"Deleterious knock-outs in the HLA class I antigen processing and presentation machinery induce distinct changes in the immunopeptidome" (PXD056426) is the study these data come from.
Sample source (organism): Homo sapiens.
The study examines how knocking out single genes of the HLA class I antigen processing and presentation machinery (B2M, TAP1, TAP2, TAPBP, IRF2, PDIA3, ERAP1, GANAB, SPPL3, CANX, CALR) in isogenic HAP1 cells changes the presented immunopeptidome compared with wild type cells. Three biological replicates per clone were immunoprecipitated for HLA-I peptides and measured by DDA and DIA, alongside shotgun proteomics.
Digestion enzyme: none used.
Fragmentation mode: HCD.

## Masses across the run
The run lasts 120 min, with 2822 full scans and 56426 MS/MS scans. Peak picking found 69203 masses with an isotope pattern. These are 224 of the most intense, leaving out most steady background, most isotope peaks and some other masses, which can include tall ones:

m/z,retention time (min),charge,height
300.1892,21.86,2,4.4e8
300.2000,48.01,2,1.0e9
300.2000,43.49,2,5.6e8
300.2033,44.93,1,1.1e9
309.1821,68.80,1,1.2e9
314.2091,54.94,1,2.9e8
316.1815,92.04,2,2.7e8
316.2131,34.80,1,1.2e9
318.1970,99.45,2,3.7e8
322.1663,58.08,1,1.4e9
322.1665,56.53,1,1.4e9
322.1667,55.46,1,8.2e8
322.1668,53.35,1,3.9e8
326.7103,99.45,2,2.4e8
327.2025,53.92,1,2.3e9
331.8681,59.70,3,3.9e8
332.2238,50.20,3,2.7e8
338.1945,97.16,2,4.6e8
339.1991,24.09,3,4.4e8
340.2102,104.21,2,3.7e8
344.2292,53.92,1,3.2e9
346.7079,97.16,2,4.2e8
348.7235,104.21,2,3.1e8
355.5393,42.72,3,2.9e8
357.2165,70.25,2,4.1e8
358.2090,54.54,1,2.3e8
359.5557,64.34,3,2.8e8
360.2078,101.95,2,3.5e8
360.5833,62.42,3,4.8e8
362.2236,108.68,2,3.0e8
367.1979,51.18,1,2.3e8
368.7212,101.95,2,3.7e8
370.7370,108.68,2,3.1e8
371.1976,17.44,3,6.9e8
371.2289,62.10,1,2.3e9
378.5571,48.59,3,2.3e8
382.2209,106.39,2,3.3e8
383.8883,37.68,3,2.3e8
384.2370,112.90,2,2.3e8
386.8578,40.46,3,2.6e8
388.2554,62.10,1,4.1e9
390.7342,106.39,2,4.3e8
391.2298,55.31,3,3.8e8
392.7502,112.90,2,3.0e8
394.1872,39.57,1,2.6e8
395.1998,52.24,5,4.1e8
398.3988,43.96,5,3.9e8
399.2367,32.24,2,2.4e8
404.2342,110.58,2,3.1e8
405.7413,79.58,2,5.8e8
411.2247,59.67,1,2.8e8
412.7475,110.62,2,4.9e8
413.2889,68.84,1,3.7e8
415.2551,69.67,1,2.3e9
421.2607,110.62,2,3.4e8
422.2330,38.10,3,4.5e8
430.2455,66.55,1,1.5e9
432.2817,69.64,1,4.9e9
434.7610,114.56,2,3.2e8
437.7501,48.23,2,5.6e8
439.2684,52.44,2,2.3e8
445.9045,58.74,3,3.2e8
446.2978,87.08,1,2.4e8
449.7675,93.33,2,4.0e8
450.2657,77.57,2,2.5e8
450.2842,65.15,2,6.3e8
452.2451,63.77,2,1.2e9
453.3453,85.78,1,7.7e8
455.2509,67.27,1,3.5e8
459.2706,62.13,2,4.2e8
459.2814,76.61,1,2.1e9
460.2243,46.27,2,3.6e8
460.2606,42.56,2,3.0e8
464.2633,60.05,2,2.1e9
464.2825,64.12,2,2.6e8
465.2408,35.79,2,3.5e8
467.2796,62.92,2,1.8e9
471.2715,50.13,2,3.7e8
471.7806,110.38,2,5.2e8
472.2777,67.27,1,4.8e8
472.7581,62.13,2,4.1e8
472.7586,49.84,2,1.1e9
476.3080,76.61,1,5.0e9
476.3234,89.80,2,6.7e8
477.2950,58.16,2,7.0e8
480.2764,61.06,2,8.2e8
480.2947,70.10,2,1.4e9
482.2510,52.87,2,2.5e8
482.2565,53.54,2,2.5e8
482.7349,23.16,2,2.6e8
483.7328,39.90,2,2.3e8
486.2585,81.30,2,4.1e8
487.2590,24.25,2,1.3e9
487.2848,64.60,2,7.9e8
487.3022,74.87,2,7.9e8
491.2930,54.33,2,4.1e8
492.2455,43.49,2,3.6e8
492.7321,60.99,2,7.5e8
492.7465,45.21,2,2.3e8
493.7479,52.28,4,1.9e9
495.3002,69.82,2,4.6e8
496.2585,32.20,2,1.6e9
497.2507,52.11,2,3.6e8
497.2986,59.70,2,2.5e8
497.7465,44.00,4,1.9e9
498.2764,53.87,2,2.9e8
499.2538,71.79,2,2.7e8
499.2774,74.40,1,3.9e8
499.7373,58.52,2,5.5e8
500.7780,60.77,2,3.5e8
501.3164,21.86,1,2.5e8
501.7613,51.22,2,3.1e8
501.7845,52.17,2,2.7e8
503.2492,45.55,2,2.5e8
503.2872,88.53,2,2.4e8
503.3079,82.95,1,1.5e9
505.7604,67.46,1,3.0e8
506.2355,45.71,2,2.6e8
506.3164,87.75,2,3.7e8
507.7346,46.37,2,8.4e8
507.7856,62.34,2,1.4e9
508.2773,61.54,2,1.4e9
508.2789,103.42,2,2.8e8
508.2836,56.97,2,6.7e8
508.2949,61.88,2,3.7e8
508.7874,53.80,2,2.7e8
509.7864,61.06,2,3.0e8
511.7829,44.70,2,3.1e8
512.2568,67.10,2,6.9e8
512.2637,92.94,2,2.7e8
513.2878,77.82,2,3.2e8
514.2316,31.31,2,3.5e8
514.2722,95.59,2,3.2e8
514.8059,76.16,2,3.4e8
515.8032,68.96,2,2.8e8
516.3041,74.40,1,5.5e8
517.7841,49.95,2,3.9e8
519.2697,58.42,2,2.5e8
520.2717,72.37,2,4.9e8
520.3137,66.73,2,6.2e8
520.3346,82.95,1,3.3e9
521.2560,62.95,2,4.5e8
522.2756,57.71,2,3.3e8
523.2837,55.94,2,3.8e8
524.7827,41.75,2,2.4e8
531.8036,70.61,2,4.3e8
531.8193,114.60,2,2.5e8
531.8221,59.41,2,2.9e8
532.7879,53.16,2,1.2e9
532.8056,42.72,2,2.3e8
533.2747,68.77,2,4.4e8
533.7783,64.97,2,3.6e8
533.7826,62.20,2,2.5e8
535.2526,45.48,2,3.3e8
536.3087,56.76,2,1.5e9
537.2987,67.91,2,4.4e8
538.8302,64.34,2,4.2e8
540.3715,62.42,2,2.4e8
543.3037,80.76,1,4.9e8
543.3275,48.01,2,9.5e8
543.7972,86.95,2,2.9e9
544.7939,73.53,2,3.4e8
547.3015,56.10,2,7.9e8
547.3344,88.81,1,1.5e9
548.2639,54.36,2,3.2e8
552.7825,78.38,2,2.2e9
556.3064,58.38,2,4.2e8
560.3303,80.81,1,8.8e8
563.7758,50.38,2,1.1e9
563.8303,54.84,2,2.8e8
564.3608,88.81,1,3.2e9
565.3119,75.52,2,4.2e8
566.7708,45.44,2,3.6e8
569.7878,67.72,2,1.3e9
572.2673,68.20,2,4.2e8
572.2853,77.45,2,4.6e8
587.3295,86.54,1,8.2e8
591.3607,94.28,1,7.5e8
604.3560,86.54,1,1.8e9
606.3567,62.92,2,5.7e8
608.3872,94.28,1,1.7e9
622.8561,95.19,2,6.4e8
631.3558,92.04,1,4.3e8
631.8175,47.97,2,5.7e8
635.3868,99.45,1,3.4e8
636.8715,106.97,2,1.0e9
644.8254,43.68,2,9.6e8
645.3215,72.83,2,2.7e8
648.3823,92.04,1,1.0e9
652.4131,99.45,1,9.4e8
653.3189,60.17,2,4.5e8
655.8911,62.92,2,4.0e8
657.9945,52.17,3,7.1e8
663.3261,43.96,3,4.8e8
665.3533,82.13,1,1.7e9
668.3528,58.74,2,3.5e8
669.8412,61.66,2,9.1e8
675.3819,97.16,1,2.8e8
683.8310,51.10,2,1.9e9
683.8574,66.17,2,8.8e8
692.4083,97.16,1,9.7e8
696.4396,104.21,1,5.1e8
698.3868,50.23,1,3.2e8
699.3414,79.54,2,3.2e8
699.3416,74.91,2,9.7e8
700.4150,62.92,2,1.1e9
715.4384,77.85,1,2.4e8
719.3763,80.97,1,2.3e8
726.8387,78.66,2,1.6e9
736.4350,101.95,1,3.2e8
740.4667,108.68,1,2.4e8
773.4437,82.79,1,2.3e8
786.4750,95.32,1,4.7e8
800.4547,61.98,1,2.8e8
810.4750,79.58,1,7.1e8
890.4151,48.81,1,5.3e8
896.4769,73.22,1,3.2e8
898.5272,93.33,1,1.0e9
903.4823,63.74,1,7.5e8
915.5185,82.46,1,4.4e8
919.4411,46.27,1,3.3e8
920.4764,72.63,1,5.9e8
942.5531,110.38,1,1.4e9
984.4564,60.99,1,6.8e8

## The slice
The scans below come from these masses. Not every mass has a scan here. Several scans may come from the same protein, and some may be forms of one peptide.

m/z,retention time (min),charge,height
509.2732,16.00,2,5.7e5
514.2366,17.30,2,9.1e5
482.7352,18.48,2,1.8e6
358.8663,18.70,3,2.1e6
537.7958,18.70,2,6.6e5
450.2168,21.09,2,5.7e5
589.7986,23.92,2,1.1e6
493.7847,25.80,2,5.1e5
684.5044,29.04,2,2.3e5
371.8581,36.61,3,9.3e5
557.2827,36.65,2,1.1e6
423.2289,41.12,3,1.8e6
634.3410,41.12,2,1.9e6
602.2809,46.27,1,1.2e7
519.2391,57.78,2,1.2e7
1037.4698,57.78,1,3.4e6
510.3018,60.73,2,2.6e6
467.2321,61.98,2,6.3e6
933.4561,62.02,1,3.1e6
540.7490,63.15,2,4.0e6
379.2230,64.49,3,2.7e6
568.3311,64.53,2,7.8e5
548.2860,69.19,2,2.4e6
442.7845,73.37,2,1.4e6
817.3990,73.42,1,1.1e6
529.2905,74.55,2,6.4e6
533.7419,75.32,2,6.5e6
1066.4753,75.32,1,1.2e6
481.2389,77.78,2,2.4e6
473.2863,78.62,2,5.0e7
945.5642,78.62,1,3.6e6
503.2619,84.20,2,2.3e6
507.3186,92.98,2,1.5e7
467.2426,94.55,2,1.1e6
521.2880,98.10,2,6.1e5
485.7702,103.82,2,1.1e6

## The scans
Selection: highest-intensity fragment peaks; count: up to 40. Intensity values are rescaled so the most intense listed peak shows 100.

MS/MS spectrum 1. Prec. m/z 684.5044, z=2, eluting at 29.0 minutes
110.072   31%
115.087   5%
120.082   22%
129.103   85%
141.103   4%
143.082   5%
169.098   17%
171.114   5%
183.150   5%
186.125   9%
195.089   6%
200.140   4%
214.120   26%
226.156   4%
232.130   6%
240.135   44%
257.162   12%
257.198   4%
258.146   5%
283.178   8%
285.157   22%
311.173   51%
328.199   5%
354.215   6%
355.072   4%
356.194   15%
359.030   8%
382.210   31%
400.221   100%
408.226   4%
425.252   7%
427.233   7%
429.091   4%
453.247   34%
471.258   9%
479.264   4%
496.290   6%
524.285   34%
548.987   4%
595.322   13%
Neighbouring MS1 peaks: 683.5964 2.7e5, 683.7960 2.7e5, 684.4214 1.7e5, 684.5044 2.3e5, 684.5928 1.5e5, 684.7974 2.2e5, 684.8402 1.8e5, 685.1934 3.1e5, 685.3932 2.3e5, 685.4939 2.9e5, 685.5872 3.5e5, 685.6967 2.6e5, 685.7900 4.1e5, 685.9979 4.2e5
Assignment: unknown

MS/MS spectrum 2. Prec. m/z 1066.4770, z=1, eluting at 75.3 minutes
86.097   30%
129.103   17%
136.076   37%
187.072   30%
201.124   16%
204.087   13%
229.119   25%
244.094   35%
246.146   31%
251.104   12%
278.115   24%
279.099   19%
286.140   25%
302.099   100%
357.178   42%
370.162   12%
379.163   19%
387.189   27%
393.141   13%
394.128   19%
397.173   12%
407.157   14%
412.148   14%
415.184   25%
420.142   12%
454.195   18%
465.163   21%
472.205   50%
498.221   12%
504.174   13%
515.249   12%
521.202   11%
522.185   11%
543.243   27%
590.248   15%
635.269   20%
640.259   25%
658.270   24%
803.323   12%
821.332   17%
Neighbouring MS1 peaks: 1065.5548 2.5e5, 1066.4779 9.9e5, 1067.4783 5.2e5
Assignment: GEDLGADYNL (99%)
Protein: Fatty acid synthase (FASN, P49327)
Marked peaks: imm(L/I) = 86.10 | imm(Y) = 136.08 | b2 = 187.07 | int. DL-CO = 201.12 | int. DL = 229.12 | int. GAD = 244.09 | y2 = 246.15 | int. DY-CO = 251.10 | int. YN = 278.12 | int. DY = 279.10 | int. DLG = 286.14 | b3 = 302.10 | int. DLGA = 357.18 | a4 = 387.19 | int. DYN = 393.14 | int. GADY = 407.16 | b4 = 415.18 | b5-H2O = 454.20 | b5 = 472.21 | a6 = 515.25 | b6 = 543.24 | y6-NH3 = 635.27 | b7-H2O = 640.26 | b7 = 658.27 | b8-H2O = 803.32 | b8 = 821.33

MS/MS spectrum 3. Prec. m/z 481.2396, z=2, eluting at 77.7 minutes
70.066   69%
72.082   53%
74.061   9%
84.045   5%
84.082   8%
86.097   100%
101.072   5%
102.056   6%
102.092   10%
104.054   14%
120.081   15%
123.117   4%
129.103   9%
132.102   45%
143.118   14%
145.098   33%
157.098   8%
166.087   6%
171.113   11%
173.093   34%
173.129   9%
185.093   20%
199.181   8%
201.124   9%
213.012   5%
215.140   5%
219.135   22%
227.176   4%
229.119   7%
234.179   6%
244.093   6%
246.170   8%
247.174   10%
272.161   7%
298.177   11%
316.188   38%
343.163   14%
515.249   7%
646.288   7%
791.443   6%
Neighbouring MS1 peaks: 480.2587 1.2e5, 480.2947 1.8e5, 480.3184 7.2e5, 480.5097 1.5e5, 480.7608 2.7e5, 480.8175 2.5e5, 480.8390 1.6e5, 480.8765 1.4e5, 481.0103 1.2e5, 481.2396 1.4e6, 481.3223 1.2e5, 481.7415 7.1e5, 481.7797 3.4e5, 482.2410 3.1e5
Assignment: TAVENMPSL (99%)
Protein: Fatty acid synthase (FASN, P49327)
Marked peaks: imm(P) = 70.07 | imm(V) = 72.08 | a1 = 74.06 | imm(E-H2O) = 84.05 | imm(L/I) = 86.10 | imm(E) = 102.06 | imm(M) = 104.05 | y1 = 132.10 | int. AV-CO = 143.12 | a2 = 145.10 | int. PS-CO = 157.10 | int. AV = 171.11 | b2 = 173.09 | int. PS = 185.09 | y2-H2O = 201.12 | y2 = 219.14 | int. VE = 229.12 | int. EN = 244.09 | b3 = 272.16 | y3-H2O = 298.18 | y3 = 316.19 | int. VEN = 343.16 | b5 = 515.25 | b6 = 646.29

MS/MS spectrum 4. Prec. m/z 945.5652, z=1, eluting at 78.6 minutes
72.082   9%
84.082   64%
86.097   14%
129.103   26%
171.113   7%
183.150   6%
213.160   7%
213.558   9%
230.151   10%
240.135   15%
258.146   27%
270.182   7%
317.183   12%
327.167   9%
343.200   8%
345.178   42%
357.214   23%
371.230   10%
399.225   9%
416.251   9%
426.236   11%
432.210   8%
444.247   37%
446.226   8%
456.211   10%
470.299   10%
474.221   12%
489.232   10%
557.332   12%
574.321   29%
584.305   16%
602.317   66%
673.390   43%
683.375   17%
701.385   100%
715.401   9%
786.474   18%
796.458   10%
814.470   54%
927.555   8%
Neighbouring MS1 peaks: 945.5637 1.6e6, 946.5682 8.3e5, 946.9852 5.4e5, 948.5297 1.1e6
Assignment: KESSGLVLL (99%)
Protein: Mitochondrial mRNA pseudouridine synthase RPUSD3 (RPUSD3, Q6P087)
Marked peaks: imm(V) = 72.08 | imm(K-NH3) = 84.08 | imm(L/I) = 86.10 | int. GL = 171.11 | int. LV = 213.16 | a2 = 230.15 | b2 = 258.15 | int. GLV = 270.18 | a3 = 317.18 | b3 = 345.18 | int. SGLV = 357.21 | b4 = 432.21 | b5 = 489.23 | a6 = 574.32 | b6-H2O = 584.31 | b6 = 602.32 | a7 = 673.39 | b7-H2O = 683.38 | b7 = 701.39 | a8 = 786.47 | b8-H2O = 796.46 | b8 = 814.47 | precursor-H2O = 927.56

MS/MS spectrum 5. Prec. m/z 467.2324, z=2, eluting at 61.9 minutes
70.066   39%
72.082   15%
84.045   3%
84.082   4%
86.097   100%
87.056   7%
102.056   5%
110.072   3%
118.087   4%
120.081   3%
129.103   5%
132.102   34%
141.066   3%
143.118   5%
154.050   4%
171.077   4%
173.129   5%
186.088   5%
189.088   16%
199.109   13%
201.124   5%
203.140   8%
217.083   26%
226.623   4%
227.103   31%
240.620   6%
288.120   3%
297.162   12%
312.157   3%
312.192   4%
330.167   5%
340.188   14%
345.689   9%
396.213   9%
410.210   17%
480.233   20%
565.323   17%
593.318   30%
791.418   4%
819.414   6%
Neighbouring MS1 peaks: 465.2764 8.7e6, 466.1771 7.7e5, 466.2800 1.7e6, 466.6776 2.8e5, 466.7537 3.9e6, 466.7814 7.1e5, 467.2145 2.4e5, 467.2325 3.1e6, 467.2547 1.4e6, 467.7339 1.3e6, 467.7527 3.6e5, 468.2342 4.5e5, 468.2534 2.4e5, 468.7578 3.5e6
Assignment: SELSEANAL (95%)
Protein: Telomere-associated protein RIF1 (RIF1, Q5UIP0)
Marked peaks: imm(E-H2O) = 84.05 | imm(L/I) = 86.10 | imm(N) = 87.06 | imm(E) = 102.06 | y1 = 132.10 | a2 = 189.09 | y2 = 203.14 | b2 = 217.08 | int. SEA = 288.12 | b3-H2O = 312.16 | b3 = 330.17

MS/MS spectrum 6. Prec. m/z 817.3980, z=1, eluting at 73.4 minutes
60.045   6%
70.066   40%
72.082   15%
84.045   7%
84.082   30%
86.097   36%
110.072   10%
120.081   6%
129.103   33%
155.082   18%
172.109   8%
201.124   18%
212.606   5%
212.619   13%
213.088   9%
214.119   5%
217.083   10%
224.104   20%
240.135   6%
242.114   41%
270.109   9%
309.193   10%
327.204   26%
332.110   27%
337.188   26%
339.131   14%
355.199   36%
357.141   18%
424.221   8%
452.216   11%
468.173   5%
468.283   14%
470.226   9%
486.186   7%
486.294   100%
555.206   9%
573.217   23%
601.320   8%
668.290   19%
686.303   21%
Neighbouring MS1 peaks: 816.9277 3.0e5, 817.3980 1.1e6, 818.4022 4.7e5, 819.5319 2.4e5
Assignment: SEDPGSLL (99%)
Protein: Amino acid transporter heavy chain SLC3A2 (SLC3A2, P08195)
Marked peaks: a1 = 60.05 | imm(P) = 70.07 | imm(E-H2O) = 84.05 | imm(L/I) = 86.10 | int. PG = 155.08 | int. SL = 201.12 | int. DP = 213.09 | b2 = 217.08 | int. PGS-H2O = 224.10 | int. PGS = 242.11 | int. DPG = 270.11 | b3 = 332.11 | int. PGSL = 355.20 | int. DPGS = 357.14 | b5-H2O = 468.17 | y5-H2O = 468.28 | b5 = 486.19 | y5 = 486.29 | b6-H2O = 555.21 | b6 = 573.22 | y6 = 601.32 | b7-H2O = 668.29 | b7 = 686.30

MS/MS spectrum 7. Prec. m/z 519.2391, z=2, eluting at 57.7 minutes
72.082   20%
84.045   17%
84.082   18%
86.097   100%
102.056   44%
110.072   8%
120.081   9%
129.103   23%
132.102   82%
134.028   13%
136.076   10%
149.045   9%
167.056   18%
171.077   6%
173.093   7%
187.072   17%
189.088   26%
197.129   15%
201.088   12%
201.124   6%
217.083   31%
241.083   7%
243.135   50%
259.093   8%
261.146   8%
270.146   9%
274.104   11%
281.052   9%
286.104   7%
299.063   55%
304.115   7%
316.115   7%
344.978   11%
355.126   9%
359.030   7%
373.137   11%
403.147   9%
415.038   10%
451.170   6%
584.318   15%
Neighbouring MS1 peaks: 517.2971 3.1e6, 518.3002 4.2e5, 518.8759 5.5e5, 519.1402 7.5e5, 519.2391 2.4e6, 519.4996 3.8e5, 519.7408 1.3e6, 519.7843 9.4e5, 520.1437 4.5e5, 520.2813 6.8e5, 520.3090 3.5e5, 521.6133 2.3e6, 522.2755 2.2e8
Assignment: SESSLSGEEL (90%)
Protein: Eukaryotic translation initiation factor 3 subunit C-like protein (EIF3CL, B5ME19) (or a close relative)
Marked peaks: imm(E-H2O) = 84.05 | imm(L/I) = 86.10 | imm(E) = 102.06 | y1 = 132.10 | int. GE = 187.07 | a2 = 189.09 | int. SL = 201.12 | b2 = 217.08 | int. EE-H2O = 241.08 | y2-H2O = 243.14 | int. EE = 259.09 | y2 = 261.15 | int. SGE = 274.10 | b3-H2O = 286.10 | b3 = 304.12 | int. GEE = 316.12 | b4-H2O = 373.14 | int. SGEE = 403.15

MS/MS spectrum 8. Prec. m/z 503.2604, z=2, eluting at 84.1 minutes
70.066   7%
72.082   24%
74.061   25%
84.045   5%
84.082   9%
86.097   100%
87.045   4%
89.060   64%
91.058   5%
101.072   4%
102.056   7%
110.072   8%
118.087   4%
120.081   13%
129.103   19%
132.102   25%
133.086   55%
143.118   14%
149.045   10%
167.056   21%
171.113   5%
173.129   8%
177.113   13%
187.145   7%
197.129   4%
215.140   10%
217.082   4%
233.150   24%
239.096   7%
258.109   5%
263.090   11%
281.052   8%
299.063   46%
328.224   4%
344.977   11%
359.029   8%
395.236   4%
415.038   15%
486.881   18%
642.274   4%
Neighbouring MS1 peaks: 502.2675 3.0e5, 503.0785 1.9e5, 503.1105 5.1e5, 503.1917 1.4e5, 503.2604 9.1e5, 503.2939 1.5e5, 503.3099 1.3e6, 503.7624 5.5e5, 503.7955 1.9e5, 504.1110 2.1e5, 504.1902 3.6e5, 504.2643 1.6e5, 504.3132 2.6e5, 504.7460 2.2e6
Assignment: QESESVLTL (70%); else TLLDNTDTI (15%); else none of these (15%)
Protein: Serine/threonine-protein phosphatase 2B catalytic subunit gamma isoform (PPP3CC, P48454), if the peptide is right
Marked peaks under the best match: imm(V) = 72.08 | imm(T) = 74.06 | imm(E-H2O) = 84.05 | imm(L/I) = 86.10 | a1 = 101.07 | imm(E) = 102.06 | y1 = 132.10 | y2-H2O = 215.14 | y2 = 233.15 | b2 = 258.11 | y3-H2O = 328.22 | b6-H2O = 642.27

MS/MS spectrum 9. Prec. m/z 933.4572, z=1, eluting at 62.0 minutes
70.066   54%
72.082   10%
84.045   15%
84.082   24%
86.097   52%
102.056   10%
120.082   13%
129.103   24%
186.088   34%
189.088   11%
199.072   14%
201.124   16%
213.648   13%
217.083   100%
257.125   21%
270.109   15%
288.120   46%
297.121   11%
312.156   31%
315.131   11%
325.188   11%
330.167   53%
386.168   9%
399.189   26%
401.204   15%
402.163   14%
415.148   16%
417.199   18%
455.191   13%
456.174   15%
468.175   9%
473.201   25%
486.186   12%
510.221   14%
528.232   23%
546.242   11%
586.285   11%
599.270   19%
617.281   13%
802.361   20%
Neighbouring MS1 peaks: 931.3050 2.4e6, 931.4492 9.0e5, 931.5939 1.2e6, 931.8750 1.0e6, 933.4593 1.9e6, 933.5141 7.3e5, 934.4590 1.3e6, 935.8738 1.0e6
Assignment: SELSEANAL (99%)
Protein: Telomere-associated protein RIF1 (RIF1, Q5UIP0)
Marked peaks: imm(E-H2O) = 84.05 | imm(L/I) = 86.10 | imm(E) = 102.06 | int. AN = 186.09 | a2 = 189.09 | int. LS = 201.12 | b2 = 217.08 | int. ANA = 257.13 | int. SEA-H2O = 270.11 | int. SEA = 288.12 | int. EAN-H2O = 297.12 | int. EAN = 315.13 | b3 = 330.17 | int. EANA = 386.17 | b4-H2O = 399.19 | int. LSEA = 401.20 | int. SEAN = 402.16 | b4 = 417.20 | b5-H2O = 528.23 | b5 = 546.24 | y6-H2O = 586.29 | b6-H2O = 599.27 | b6 = 617.28 | b8 = 802.36

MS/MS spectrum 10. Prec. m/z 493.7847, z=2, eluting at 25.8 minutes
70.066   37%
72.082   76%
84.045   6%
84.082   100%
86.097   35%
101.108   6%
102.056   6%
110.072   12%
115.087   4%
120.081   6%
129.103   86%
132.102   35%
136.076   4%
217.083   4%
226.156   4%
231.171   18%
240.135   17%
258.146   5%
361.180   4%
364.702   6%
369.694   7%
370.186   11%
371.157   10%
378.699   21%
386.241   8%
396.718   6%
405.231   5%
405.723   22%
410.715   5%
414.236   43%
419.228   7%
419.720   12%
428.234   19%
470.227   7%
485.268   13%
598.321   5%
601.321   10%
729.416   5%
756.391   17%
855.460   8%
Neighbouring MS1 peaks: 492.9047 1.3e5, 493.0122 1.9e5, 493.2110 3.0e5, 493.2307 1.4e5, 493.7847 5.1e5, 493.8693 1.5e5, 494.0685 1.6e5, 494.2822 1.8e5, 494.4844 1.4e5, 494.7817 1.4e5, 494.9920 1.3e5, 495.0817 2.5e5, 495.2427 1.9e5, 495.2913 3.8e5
Assignment: KEKPGSEVL (98%)
Protein: Telomere-associated protein RIF1 (RIF1, Q5UIP0)
Marked peaks: imm(P) = 70.07 | imm(V) = 72.08 | imm(E-H2O) = 84.05 | imm(K-NH3) = 84.08 | imm(L/I) = 86.10 | a1 = 101.11 | imm(E) = 102.06 | y1 = 132.10 | int. SE = 217.08 | int. KP = 226.16 | y2 = 231.17 | b2-H2O = 240.14 | b2 = 258.15 | b7-H2O 2+ = 369.69 | b7-NH3 2+ = 370.19 | int. PGSE = 371.16 | b7 2+ = 378.70 | b3 = 386.24 | b8-H2O 2+ = 419.23 | b8-NH3 2+ = 419.72 | b8 2+ = 428.23 | int. PGSEV = 470.23 | precursor-NH3 2+ = 485.27 | y6 = 601.32 | y7 = 729.42 | b7 = 756.39 | b8 = 855.46

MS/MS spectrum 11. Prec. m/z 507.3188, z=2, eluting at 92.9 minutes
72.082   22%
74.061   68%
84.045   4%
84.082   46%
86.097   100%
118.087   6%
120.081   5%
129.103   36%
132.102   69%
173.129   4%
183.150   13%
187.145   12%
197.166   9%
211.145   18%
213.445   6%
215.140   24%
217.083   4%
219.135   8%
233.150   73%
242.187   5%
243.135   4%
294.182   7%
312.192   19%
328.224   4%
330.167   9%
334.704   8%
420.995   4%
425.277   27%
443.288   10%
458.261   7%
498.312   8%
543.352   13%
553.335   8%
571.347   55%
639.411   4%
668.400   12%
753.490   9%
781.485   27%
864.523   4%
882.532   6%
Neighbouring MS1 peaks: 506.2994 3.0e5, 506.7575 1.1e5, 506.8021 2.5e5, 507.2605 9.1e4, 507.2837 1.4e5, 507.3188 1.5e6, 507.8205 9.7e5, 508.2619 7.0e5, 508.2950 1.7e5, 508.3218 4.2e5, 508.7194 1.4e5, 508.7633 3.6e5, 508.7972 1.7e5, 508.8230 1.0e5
Assignment: KLSEIPLTL (99%)
Protein: Tyrosine-protein kinase BAZ1B (BAZ1B, Q9UIG0)
Marked peaks: imm(T) = 74.06 | imm(E-H2O) = 84.05 | imm(K-NH3) = 84.08 | imm(L/I) = 86.10 | y1 = 132.10 | int. IP-CO = 183.15 | int. IP = 211.15 | y2-H2O = 215.14 | int. SE = 217.08 | y2 = 233.15 | b2 = 242.19 | int. EI = 243.14 | b3-NH3 = 312.19 | y3-H2O = 328.22 | int. LSE = 330.17 | b6 2+ = 334.70 | y4-H2O = 425.28 | y4 = 443.29 | b4 = 458.26 | precursor-H2O 2+ = 498.31 | a5 = 543.35 | b5-H2O = 553.34 | b5 = 571.35 | b6 = 668.40 | a7 = 753.49 | b7 = 781.49 | b8-H2O = 864.52 | b8 = 882.53

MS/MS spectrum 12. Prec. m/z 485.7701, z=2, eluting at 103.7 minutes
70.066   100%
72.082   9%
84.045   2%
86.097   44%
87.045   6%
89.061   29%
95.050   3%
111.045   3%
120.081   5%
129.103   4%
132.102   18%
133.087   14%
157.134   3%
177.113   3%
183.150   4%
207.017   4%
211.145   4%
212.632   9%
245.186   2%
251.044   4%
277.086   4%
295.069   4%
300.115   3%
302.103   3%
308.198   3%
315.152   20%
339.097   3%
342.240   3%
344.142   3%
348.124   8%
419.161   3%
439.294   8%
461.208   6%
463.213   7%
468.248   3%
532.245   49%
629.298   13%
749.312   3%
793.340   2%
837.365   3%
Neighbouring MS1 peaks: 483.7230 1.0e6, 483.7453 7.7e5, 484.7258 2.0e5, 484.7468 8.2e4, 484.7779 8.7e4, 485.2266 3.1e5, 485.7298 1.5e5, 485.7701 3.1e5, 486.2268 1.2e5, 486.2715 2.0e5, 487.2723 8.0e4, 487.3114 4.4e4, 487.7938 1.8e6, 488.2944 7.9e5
Assignment: M(ox)EAIAPPLL (99%)
Protein: Fatty acid synthase (FASN, P49327)
Marked peaks: imm(P) = 70.07 | imm(E-H2O) = 84.05 | imm(L/I) = 86.10 | y1 = 132.10 | int. PL-CO = 183.15 | int. PL = 211.15 | y2 = 245.19 | b2 = 277.09 | int. PPL = 308.20 | y3 = 342.24 | b3 = 348.12 | y4 = 439.29 | b4 = 461.21 | b5-CH4SO = 468.25 | b5 = 532.25 | b6 = 629.30

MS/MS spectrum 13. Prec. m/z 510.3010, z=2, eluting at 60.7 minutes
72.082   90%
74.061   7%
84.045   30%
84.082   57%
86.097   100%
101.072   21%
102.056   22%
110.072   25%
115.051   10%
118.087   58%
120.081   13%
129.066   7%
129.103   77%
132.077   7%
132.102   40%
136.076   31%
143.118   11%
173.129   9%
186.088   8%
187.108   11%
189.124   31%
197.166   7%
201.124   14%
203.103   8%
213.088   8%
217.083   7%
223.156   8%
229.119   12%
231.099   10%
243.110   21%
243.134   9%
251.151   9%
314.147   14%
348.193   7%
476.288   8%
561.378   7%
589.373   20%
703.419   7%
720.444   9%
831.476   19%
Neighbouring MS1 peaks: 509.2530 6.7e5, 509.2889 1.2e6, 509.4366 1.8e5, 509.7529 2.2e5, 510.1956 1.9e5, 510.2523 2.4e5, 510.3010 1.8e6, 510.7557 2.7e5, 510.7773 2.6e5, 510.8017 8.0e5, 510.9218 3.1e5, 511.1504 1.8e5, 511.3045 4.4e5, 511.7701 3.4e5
Assignment: KLYAIGGQAV (99%)
Protein: Kelch-like protein 42 (KLHL42, Q9P2K6)
Marked peaks: imm(V) = 72.08 | imm(Q-NH3) = 84.05 | imm(K-NH3) = 84.08 | imm(L/I) = 86.10 | imm(Q) = 101.07 | int. GG = 115.05 | y1 = 118.09 | imm(Y) = 136.08 | int. GQ = 186.09 | y2 = 189.12 | int. GGQ = 243.11 | int. GGQA = 314.15 | int. LYA = 348.19 | b4 = 476.29 | a5 = 561.38 | b5 = 589.37 | b7 = 703.42 | b8 = 831.48

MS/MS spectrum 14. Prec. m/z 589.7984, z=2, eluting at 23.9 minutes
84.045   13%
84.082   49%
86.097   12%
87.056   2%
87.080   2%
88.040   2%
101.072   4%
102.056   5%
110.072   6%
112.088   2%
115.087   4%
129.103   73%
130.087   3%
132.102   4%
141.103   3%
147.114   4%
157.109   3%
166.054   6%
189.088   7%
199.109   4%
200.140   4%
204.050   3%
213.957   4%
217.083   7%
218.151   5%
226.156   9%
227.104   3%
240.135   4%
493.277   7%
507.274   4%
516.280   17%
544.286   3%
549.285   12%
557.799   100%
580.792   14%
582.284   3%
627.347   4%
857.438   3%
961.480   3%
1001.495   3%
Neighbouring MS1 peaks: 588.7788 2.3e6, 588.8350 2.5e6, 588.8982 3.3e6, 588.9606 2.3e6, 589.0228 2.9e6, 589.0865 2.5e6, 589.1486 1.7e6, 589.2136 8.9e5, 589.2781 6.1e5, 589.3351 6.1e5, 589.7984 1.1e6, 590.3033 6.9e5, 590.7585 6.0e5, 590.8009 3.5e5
Assignment: REIVETERM(ox) (90%)
Protein: Pleckstrin homology domain-containing family G member 3 (PLEKHG3, A1L390)
Marked peaks: imm(E-H2O) = 84.05 | imm(L/I) = 86.10 | imm(E) = 102.06 | imm(R-NH3) = 112.09 | y1 = 166.05 | b8 2+ = 507.27 | precursor-CH4SO 2+ = 557.80 | precursor-H2O 2+ = 580.79 | b5 = 627.35 | b7 = 857.44

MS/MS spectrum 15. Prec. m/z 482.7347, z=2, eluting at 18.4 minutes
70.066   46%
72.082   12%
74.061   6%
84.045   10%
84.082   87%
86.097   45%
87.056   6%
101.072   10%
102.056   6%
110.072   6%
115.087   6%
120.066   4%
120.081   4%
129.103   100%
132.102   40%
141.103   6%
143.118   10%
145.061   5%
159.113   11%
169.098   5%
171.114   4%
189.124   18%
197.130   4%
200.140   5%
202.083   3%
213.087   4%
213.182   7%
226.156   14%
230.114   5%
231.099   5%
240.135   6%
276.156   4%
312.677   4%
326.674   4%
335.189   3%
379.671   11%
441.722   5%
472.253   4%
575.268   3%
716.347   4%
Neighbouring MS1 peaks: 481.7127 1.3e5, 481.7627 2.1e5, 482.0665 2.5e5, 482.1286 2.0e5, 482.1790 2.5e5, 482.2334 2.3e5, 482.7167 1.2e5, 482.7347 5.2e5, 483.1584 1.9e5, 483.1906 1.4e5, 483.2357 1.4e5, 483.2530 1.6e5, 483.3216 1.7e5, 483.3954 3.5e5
Assignment: KEESTNSGL (99%)
Protein: Transcriptional protein SWT1 (SWT1, Q5T5J6)
Marked peaks: imm(T) = 74.06 | imm(E-H2O) = 84.05 | imm(K-NH3) = 84.08 | imm(L/I) = 86.10 | imm(N) = 87.06 | imm(E) = 102.06 | y1 = 132.10 | y2-H2O = 171.11 | y2 = 189.12 | b2-H2O = 240.14 | y3 = 276.16 | b7-H2O 2+ = 379.67 | b5 = 575.27

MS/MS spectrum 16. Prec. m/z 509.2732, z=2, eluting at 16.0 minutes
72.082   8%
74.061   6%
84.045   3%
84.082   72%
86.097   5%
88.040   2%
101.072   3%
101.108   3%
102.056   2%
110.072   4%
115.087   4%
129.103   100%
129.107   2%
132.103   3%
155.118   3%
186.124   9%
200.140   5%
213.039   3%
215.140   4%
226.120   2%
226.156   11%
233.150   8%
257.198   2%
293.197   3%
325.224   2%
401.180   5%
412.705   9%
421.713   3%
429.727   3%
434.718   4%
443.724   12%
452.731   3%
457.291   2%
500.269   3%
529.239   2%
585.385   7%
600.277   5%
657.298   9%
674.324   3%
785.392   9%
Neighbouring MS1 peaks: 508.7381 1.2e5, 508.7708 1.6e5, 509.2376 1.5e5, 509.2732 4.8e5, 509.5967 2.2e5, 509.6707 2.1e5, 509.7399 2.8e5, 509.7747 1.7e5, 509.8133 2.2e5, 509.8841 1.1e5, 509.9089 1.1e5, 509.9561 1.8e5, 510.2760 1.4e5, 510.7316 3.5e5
Assignment: REDQAGKTL (99%)
Protein: Protein NLRC5 (NLRC5, Q86WI3)
Marked peaks: imm(T) = 74.06 | imm(E-H2O) = 84.05 | imm(K-NH3) = 84.08 | imm(L/I) = 86.10 | imm(D) = 88.04 | imm(Q) = 101.07 | imm(K) = 101.11 | imm(E) = 102.06 | y1 = 132.10 | y2-H2O = 215.14 | y2 = 233.15 | b3 = 401.18 | b8-H2O 2+ = 434.72 | b8 2+ = 443.72 | precursor-H2O 2+ = 500.27 | b4 = 529.24 | b5 = 600.28 | b6 = 657.30 | b7 = 785.39

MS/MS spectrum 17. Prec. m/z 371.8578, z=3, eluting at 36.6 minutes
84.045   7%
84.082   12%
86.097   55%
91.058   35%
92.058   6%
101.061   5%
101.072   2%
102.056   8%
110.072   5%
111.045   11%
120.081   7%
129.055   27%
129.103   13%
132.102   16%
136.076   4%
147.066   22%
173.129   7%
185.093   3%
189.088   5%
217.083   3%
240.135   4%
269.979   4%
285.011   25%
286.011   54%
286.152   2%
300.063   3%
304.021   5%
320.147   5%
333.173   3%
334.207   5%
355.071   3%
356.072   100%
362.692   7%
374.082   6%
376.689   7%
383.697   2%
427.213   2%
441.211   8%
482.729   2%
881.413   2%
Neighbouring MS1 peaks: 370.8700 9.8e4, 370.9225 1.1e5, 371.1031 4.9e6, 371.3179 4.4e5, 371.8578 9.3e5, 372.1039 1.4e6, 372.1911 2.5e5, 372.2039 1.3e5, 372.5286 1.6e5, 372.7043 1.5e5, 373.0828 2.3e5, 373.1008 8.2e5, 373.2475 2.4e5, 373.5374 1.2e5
Assignment: SEHRELETL (99%)
Protein: Centrobin (CNTROB, Q8N137)
Marked peaks: imm(E-H2O) = 84.05 | imm(L/I) = 86.10 | imm(E) = 102.06 | imm(H) = 110.07 | y1 = 132.10 | a2 = 189.09 | b2 = 217.08 | b5 2+ = 320.15 | b6 2+ = 376.69 | b7 2+ = 441.21 | b8-H2O 2+ = 482.73 | b7 = 881.41

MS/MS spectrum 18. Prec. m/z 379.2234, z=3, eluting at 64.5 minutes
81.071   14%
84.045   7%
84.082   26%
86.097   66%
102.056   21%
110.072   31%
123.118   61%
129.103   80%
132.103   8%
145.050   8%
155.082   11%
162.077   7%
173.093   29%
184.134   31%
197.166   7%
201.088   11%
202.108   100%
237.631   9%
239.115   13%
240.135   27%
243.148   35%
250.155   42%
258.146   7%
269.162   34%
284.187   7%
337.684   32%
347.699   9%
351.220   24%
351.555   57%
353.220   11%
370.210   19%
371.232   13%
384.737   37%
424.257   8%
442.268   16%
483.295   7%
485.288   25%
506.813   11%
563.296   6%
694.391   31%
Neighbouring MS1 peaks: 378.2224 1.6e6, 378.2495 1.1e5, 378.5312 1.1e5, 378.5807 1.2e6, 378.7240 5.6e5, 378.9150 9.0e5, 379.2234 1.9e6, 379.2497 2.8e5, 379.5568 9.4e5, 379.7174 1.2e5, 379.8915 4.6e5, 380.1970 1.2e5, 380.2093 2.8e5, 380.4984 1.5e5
Assignment: AEKLPNLTHL (99%)
Protein: Acidic leucine-rich nuclear phosphoprotein 32 family member B (ANP32B, Q92688)
Marked peaks: imm(E-H2O) = 84.05 | imm(K-NH3) = 84.08 | imm(L/I) = 86.10 | imm(E) = 102.06 | imm(H) = 110.07 | y1 = 132.10 | a2 = 173.09 | b2 = 201.09 | y2 = 269.16 | y6 2+ = 347.70 | int. EKL-H2O = 353.22 | y3 = 370.21 | int. EKL = 371.23 | b4-H2O = 424.26 | b4 = 442.27 | y4 = 483.30 | int. PNLTH = 563.30 | y6 = 694.39

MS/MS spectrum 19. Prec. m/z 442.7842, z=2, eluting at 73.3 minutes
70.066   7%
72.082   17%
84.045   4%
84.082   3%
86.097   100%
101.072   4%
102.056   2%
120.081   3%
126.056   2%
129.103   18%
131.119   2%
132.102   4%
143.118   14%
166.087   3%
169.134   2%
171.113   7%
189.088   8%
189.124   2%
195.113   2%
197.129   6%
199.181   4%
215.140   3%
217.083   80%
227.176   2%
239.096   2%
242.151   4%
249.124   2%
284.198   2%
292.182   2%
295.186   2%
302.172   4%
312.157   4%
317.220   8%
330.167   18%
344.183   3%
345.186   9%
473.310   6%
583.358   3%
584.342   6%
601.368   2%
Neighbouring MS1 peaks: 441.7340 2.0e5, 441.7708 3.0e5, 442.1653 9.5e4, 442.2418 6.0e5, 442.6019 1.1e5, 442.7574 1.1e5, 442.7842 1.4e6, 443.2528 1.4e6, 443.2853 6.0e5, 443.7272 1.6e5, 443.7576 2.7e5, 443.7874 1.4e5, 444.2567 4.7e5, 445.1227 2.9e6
Assignment: GLIQGVKGL (99%)
Protein: Hippocampus abundant transcript 1 protein (MFSD14A, Q96MC6) (or a close relative)
Marked peaks: imm(V) = 72.08 | imm(Q-NH3) = 84.05 | imm(K-NH3) = 84.08 | imm(L/I) = 86.10 | imm(Q) = 101.07 | y1 = 132.10 | a2 = 143.12 | b2 = 171.11 | y2 = 189.12 | int. LI-CO = 199.18 | int. LI = 227.18 | int. IQ = 242.15 | b3 = 284.20 | y3 = 317.22 | y5 = 473.31 | y6-NH3 = 584.34 | y6 = 601.37

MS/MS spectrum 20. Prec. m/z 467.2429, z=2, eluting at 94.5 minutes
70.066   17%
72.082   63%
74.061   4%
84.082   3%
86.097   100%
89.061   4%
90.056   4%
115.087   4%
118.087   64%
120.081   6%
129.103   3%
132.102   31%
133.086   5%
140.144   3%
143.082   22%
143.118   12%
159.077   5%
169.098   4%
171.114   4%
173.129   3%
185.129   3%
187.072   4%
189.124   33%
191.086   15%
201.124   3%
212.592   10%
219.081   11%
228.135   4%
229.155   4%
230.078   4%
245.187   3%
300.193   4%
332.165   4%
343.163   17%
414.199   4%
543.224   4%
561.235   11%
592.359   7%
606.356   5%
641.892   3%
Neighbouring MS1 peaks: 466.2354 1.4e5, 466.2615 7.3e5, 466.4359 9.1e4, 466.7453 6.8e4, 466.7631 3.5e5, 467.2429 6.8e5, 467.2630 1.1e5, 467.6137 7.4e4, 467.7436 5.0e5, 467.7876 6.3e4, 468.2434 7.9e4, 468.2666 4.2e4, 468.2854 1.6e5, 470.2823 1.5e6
Assignment: SMLNDIAAV (99%)
Protein: Fatty acid synthase (FASN, P49327)
Marked peaks: imm(V) = 72.08 | imm(L/I) = 86.10 | int. AA-CO = 115.09 | y1 = 118.09 | int. AA = 143.08 | y2-H2O = 171.11 | int. IA = 185.13 | y2 = 189.12 | a2 = 191.09 | b2 = 219.08 | int. LN = 228.14 | int. ND = 230.08 | b3 = 332.17 | int. LND = 343.16 | int. NDIA = 414.20 | b5-H2O = 543.22 | b5 = 561.24

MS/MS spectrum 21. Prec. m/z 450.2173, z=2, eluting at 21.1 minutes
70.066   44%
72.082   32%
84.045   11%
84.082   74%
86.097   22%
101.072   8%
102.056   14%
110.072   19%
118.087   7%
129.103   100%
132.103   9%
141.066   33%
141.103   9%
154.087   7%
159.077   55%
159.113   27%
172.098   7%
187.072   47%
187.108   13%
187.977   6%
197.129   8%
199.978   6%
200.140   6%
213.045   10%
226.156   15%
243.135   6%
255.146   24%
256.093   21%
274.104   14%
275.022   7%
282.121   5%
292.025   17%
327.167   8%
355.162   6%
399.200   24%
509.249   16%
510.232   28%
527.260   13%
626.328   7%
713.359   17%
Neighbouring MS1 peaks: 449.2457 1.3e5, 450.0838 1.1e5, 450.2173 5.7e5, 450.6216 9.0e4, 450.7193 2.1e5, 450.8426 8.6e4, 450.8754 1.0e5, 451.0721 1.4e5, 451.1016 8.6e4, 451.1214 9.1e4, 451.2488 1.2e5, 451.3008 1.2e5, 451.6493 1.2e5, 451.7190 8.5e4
Assignment: GESVQGSHV (99%)
Protein: SEC14-like protein 1 (SEC14L1, Q92503)
Marked peaks: imm(V) = 72.08 | imm(E-H2O) = 84.05 | imm(Q) = 101.07 | imm(E) = 102.06 | imm(H) = 110.07 | y1 = 118.09 | a2 = 159.08 | int. SV-CO = 159.11 | b2 = 187.07 | int. SV = 187.11 | y2 = 255.15 | b3-H2O = 256.09 | b3 = 274.10 | int. GSH = 282.12 | b4-H2O = 355.16 | y4 = 399.20 | y5-H2O = 509.25 | y5-NH3 = 510.23 | y5 = 527.26 | y6 = 626.33 | y7 = 713.36

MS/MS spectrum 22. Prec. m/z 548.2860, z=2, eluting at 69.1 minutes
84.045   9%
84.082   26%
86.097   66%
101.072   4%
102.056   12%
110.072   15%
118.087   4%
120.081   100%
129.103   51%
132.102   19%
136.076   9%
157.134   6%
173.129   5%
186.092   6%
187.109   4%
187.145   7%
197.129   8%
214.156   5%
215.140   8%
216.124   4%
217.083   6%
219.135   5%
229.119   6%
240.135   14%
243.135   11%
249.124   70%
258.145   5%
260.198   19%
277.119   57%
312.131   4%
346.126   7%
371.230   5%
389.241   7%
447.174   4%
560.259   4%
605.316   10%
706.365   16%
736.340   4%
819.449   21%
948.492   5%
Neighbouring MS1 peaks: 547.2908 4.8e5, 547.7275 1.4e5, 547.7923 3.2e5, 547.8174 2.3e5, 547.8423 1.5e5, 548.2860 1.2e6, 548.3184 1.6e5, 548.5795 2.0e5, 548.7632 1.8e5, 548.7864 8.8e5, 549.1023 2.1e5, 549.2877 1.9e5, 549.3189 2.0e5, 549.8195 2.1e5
Assignment: FELTSEEKL (99%)
Protein: Tyrosine-protein kinase BAZ1B (BAZ1B, Q9UIG0)
Marked peaks: imm(E-H2O) = 84.05 | imm(K-NH3) = 84.08 | imm(L/I) = 86.10 | imm(E) = 102.06 | imm(F) = 120.08 | y1 = 132.10 | int. LT-CO = 187.15 | int. LT-H2O = 197.13 | int. LT = 215.14 | int. SE = 217.08 | int. EK-H2O = 240.14 | int. EL = 243.14 | a2 = 249.12 | int. EK = 258.15 | y2 = 260.20 | b2 = 277.12 | int. SEE = 346.13 | y3-H2O = 371.23 | y3 = 389.24 | int. TSEE = 447.17 | y5 = 605.32 | y6 = 706.37 | y7 = 819.45 | y8 = 948.49

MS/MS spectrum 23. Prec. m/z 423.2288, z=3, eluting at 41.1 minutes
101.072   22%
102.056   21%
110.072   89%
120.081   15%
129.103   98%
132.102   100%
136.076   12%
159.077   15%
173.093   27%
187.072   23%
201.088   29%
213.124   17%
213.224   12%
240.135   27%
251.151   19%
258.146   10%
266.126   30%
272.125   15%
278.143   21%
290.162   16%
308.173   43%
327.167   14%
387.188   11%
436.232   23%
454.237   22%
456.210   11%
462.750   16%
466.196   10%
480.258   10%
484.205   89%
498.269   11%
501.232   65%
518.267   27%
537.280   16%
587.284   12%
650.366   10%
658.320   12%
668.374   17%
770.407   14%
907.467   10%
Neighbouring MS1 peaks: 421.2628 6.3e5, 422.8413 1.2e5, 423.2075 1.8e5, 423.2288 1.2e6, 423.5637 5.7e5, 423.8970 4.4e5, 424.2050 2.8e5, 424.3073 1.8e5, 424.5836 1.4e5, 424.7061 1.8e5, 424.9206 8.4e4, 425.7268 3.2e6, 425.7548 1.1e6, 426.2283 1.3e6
Assignment: KEENVGLHQTL (99%)
Protein: Tropomyosin alpha-4 chain (TPM4, P67936)
Marked peaks: imm(Q) = 101.07 | imm(E) = 102.06 | imm(H) = 110.07 | y1 = 132.10 | b2-H2O = 240.14 | int. LH = 251.15 | b2 = 258.15 | int. HQ = 266.13 | int. GLH = 308.17 | b3 = 387.19 | int. GLHQ = 436.23 | b8 2+ = 454.24 | y4-H2O = 480.26 | b4-NH3 = 484.21 | y4 = 498.27 | b4 = 501.23 | b9 2+ = 518.27 | y6-H2O = 650.37 | y6 = 668.37 | b7 = 770.41 | b8 = 907.47

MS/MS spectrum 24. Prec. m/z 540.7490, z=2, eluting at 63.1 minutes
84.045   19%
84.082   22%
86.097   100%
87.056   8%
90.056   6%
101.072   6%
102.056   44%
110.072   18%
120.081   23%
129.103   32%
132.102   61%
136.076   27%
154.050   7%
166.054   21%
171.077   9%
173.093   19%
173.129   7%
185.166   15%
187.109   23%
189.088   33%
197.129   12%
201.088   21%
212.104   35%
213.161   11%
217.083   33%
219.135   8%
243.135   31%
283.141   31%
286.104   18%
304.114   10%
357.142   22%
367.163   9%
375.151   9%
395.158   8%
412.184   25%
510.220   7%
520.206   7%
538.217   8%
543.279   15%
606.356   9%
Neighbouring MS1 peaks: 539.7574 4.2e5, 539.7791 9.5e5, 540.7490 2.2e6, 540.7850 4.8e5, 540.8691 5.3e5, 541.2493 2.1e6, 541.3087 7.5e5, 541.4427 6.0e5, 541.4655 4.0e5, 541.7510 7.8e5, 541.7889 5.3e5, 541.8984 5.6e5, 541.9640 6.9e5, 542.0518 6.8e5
Assignment: SESAYPNAEL (99%)
Protein: Phosphatidylinositol-3-phosphate phosphatase MTMR1 (MTMR1, Q13613)
Marked peaks: imm(E-H2O) = 84.05 | imm(L/I) = 86.10 | imm(N) = 87.06 | imm(E) = 102.06 | y1 = 132.10 | imm(Y) = 136.08 | int. AE-CO = 173.09 | a2 = 189.09 | int. AE = 201.09 | int. PN = 212.10 | b2 = 217.08 | y2-H2O = 243.14 | int. PNA = 283.14 | b3-H2O = 286.10 | b3 = 304.11 | b4-H2O = 357.14 | b4 = 375.15 | int. PNAE = 412.18 | a5 = 510.22 | b5-H2O = 520.21 | b5 = 538.22 | y5 = 543.28

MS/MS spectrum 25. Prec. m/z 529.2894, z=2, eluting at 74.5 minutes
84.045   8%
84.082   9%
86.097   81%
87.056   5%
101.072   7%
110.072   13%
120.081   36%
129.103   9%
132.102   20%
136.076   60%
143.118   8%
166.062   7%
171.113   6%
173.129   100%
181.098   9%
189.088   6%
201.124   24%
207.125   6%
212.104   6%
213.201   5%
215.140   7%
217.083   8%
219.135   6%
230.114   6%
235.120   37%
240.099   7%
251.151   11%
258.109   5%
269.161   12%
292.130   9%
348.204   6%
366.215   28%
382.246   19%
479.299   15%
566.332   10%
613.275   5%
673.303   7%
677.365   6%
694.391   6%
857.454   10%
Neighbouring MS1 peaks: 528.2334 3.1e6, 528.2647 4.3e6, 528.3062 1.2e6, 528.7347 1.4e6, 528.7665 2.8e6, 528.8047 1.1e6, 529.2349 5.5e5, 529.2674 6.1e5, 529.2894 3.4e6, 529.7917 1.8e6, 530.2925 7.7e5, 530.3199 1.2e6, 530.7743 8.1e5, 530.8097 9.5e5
Assignment: SLYQSPHLL (95%)
Protein: Ras-associating and dilute domain-containing protein (RADIL, Q96JH8)
Marked peaks: imm(Q-NH3) = 84.05 | imm(L/I) = 86.10 | imm(Q) = 101.07 | imm(H) = 110.07 | y1 = 132.10 | imm(Y) = 136.08 | a2 = 173.13 | b2 = 201.12 | int. PH-CO = 207.13 | int. PH = 235.12 | int. HL = 251.15 | int. YQ = 292.13 | int. PHL = 348.20 | y3 = 382.25 | y4 = 479.30 | y5 = 566.33 | y6-NH3 = 677.37 | y6 = 694.39 | y7 = 857.45

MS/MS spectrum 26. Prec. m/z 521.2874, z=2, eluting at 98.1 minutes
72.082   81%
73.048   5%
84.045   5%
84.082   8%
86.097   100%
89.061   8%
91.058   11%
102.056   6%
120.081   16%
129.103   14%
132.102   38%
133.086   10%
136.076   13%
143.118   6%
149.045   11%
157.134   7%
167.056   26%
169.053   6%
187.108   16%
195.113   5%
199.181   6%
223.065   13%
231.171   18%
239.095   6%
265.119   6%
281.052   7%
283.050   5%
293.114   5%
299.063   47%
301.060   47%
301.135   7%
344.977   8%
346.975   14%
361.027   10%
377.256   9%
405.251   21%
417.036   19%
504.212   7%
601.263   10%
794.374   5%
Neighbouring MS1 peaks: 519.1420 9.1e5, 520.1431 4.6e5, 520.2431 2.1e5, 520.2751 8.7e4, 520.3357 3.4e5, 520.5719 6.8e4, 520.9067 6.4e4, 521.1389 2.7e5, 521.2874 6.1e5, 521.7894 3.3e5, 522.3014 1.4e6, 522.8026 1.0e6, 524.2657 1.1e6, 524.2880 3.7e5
Assignment: YENPPPIVL (99%)
Protein: Ras-associating and dilute domain-containing protein (RADIL, Q96JH8)
Marked peaks: imm(V) = 72.08 | imm(E-H2O) = 84.05 | imm(L/I) = 86.10 | imm(E) = 102.06 | y1 = 132.10 | imm(Y) = 136.08 | int. PP = 195.11 | y2 = 231.17 | a2 = 265.12 | b2 = 293.11 | int. PPPI = 405.25 | b4 = 504.21 | b5 = 601.26 | b7-NH3 = 794.37

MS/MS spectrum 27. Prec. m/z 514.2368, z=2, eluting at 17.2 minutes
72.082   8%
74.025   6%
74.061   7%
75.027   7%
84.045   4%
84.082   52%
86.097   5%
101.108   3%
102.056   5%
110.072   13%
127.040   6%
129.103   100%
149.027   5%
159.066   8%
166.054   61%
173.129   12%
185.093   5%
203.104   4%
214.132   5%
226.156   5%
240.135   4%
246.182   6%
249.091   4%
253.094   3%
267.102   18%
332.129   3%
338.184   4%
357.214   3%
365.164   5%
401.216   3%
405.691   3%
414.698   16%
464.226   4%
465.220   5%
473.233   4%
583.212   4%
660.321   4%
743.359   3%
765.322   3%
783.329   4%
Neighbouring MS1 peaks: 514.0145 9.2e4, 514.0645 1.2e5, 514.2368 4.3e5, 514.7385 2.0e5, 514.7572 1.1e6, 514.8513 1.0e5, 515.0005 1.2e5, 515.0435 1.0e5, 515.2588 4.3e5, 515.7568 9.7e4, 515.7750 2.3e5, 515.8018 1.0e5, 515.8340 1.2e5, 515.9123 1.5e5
Assignment: KLDSSETTM(ox) (99%)
Protein: SUMO-activating enzyme subunit 1 (SAE1, Q9UBE0)
Marked peaks: imm(T) = 74.06 | imm(E-H2O) = 84.05 | imm(K-NH3) = 84.08 | imm(L/I) = 86.10 | a1 = 101.11 | imm(E) = 102.06 | y1 = 166.05 | y2-CH4SO = 203.10 | y2-H2O = 249.09 | y2 = 267.10 | b3 = 357.21 | b6 = 660.32 | b7-H2O = 743.36

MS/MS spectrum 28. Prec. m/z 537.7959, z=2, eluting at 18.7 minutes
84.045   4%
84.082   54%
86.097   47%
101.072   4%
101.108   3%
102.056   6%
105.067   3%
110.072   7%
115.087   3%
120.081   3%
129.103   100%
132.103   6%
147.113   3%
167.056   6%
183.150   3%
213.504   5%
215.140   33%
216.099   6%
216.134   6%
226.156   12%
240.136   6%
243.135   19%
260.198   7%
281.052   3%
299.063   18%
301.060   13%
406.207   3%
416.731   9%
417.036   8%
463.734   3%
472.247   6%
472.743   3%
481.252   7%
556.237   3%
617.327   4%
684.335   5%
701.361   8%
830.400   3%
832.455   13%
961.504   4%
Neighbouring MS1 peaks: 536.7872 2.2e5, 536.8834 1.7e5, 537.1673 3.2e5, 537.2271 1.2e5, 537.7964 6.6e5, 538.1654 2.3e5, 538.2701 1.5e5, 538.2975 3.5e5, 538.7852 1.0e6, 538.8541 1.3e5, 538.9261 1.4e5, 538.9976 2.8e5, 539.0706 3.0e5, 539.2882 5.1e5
Assignment: LESKDNQKL (99%)
Protein: Sin3 histone deacetylase corepressor complex component SDS3 (SUDS3, Q9H7L9)
Marked peaks: imm(E-H2O) = 84.05 | imm(K-NH3) = 84.08 | imm(L/I) = 86.10 | imm(Q) = 101.07 | imm(K) = 101.11 | imm(E) = 102.06 | y1 = 132.10 | a2 = 215.14 | b2 = 243.14 | y2 = 260.20 | y7 2+ = 416.73 | b8-NH3 2+ = 463.73 | b8 2+ = 472.25 | y8-NH3 2+ = 472.74 | y8 2+ = 481.25 | y5 = 617.33 | y7 = 832.46 | y8 = 961.50

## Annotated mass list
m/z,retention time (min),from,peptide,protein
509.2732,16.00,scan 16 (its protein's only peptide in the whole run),REDQAGKTL,NLRC5 (rests on one peptide)
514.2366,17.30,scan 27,KLDSSETTM(ox),SAE1
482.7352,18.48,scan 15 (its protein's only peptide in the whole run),KEESTNSGL,SWT1 (rests on one peptide)
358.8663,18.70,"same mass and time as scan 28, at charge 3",LESKDNQKL,SUDS3
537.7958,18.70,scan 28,LESKDNQKL,SUDS3
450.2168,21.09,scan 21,GESVQGSHV,SEC14L1
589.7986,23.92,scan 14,REIVETERM(ox),PLEKHG3
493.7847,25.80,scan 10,KEKPGSEVL,RIF1
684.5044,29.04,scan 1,unlabelled,-
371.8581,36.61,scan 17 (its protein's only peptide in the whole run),SEHRELETL,CNTROB (rests on one peptide)
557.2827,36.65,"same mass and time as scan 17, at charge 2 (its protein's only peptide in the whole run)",SEHRELETL,CNTROB (rests on one peptide)
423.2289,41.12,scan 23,KEENVGLHQTL,TPM4
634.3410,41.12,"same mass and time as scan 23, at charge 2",KEENVGLHQTL,TPM4
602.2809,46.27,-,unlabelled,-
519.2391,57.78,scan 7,SESSLSGEEL,EIF3CL (or a close relative)
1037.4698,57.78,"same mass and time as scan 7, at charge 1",SESSLSGEEL,EIF3CL (or a close relative)
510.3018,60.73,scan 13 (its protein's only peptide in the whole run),KLYAIGGQAV,KLHL42 (rests on one peptide)
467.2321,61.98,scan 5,SELSEANAL,RIF1
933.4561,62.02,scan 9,SELSEANAL,RIF1
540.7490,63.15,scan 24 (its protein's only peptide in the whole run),SESAYPNAEL,MTMR1 (rests on one peptide)
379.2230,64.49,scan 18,AEKLPNLTHL,ANP32B
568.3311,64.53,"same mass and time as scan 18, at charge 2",AEKLPNLTHL,ANP32B
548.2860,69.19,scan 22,FELTSEEKL,BAZ1B
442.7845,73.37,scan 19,GLIQGVKGL,MFSD14A (or a close relative)
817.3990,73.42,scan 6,SEDPGSLL,SLC3A2
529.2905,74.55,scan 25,SLYQSPHLL,RADIL
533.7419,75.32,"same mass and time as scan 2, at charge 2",GEDLGADYNL,FASN
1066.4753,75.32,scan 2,GEDLGADYNL,FASN
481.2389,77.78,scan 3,TAVENMPSL,FASN
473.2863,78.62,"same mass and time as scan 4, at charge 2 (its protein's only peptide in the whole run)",KESSGLVLL,RPUSD3 (rests on one peptide)
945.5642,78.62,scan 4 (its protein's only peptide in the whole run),KESSGLVLL,RPUSD3 (rests on one peptide)
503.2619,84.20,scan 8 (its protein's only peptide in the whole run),QESESVLTL (uncertain),"PPP3CC, if the peptide is right (rests on one peptide)"
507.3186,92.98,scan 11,KLSEIPLTL,BAZ1B
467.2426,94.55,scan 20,SMLNDIAAV,FASN
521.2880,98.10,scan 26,YENPPPIVL,RADIL
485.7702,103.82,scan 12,M(ox)EAIAPPLL,FASN

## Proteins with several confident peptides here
- Scans 2, 3, 12 and 20: 4 peptides of Fatty acid synthase (FASN, P49327). These scans cover residues 452-460, 687-695, 1230-1238 and 2455-2464 of its 2511 residues.
- Scans 5, 9 and 10: 2 peptides of Telomere-associated protein RIF1 (RIF1, Q5UIP0). These scans cover residues 90-98 and 519-527 of its 2472 residues.
- Scans 11 and 22: 2 peptides of Tyrosine-protein kinase BAZ1B (BAZ1B, Q9UIG0). These scans cover residues 677-685 and 738-746 of its 1483 residues.
- Scans 25 and 26: 2 peptides of Ras-associating and dilute domain-containing protein (RADIL, Q96JH8). These scans cover residues 244-252 and 770-778 of its 1075 residues.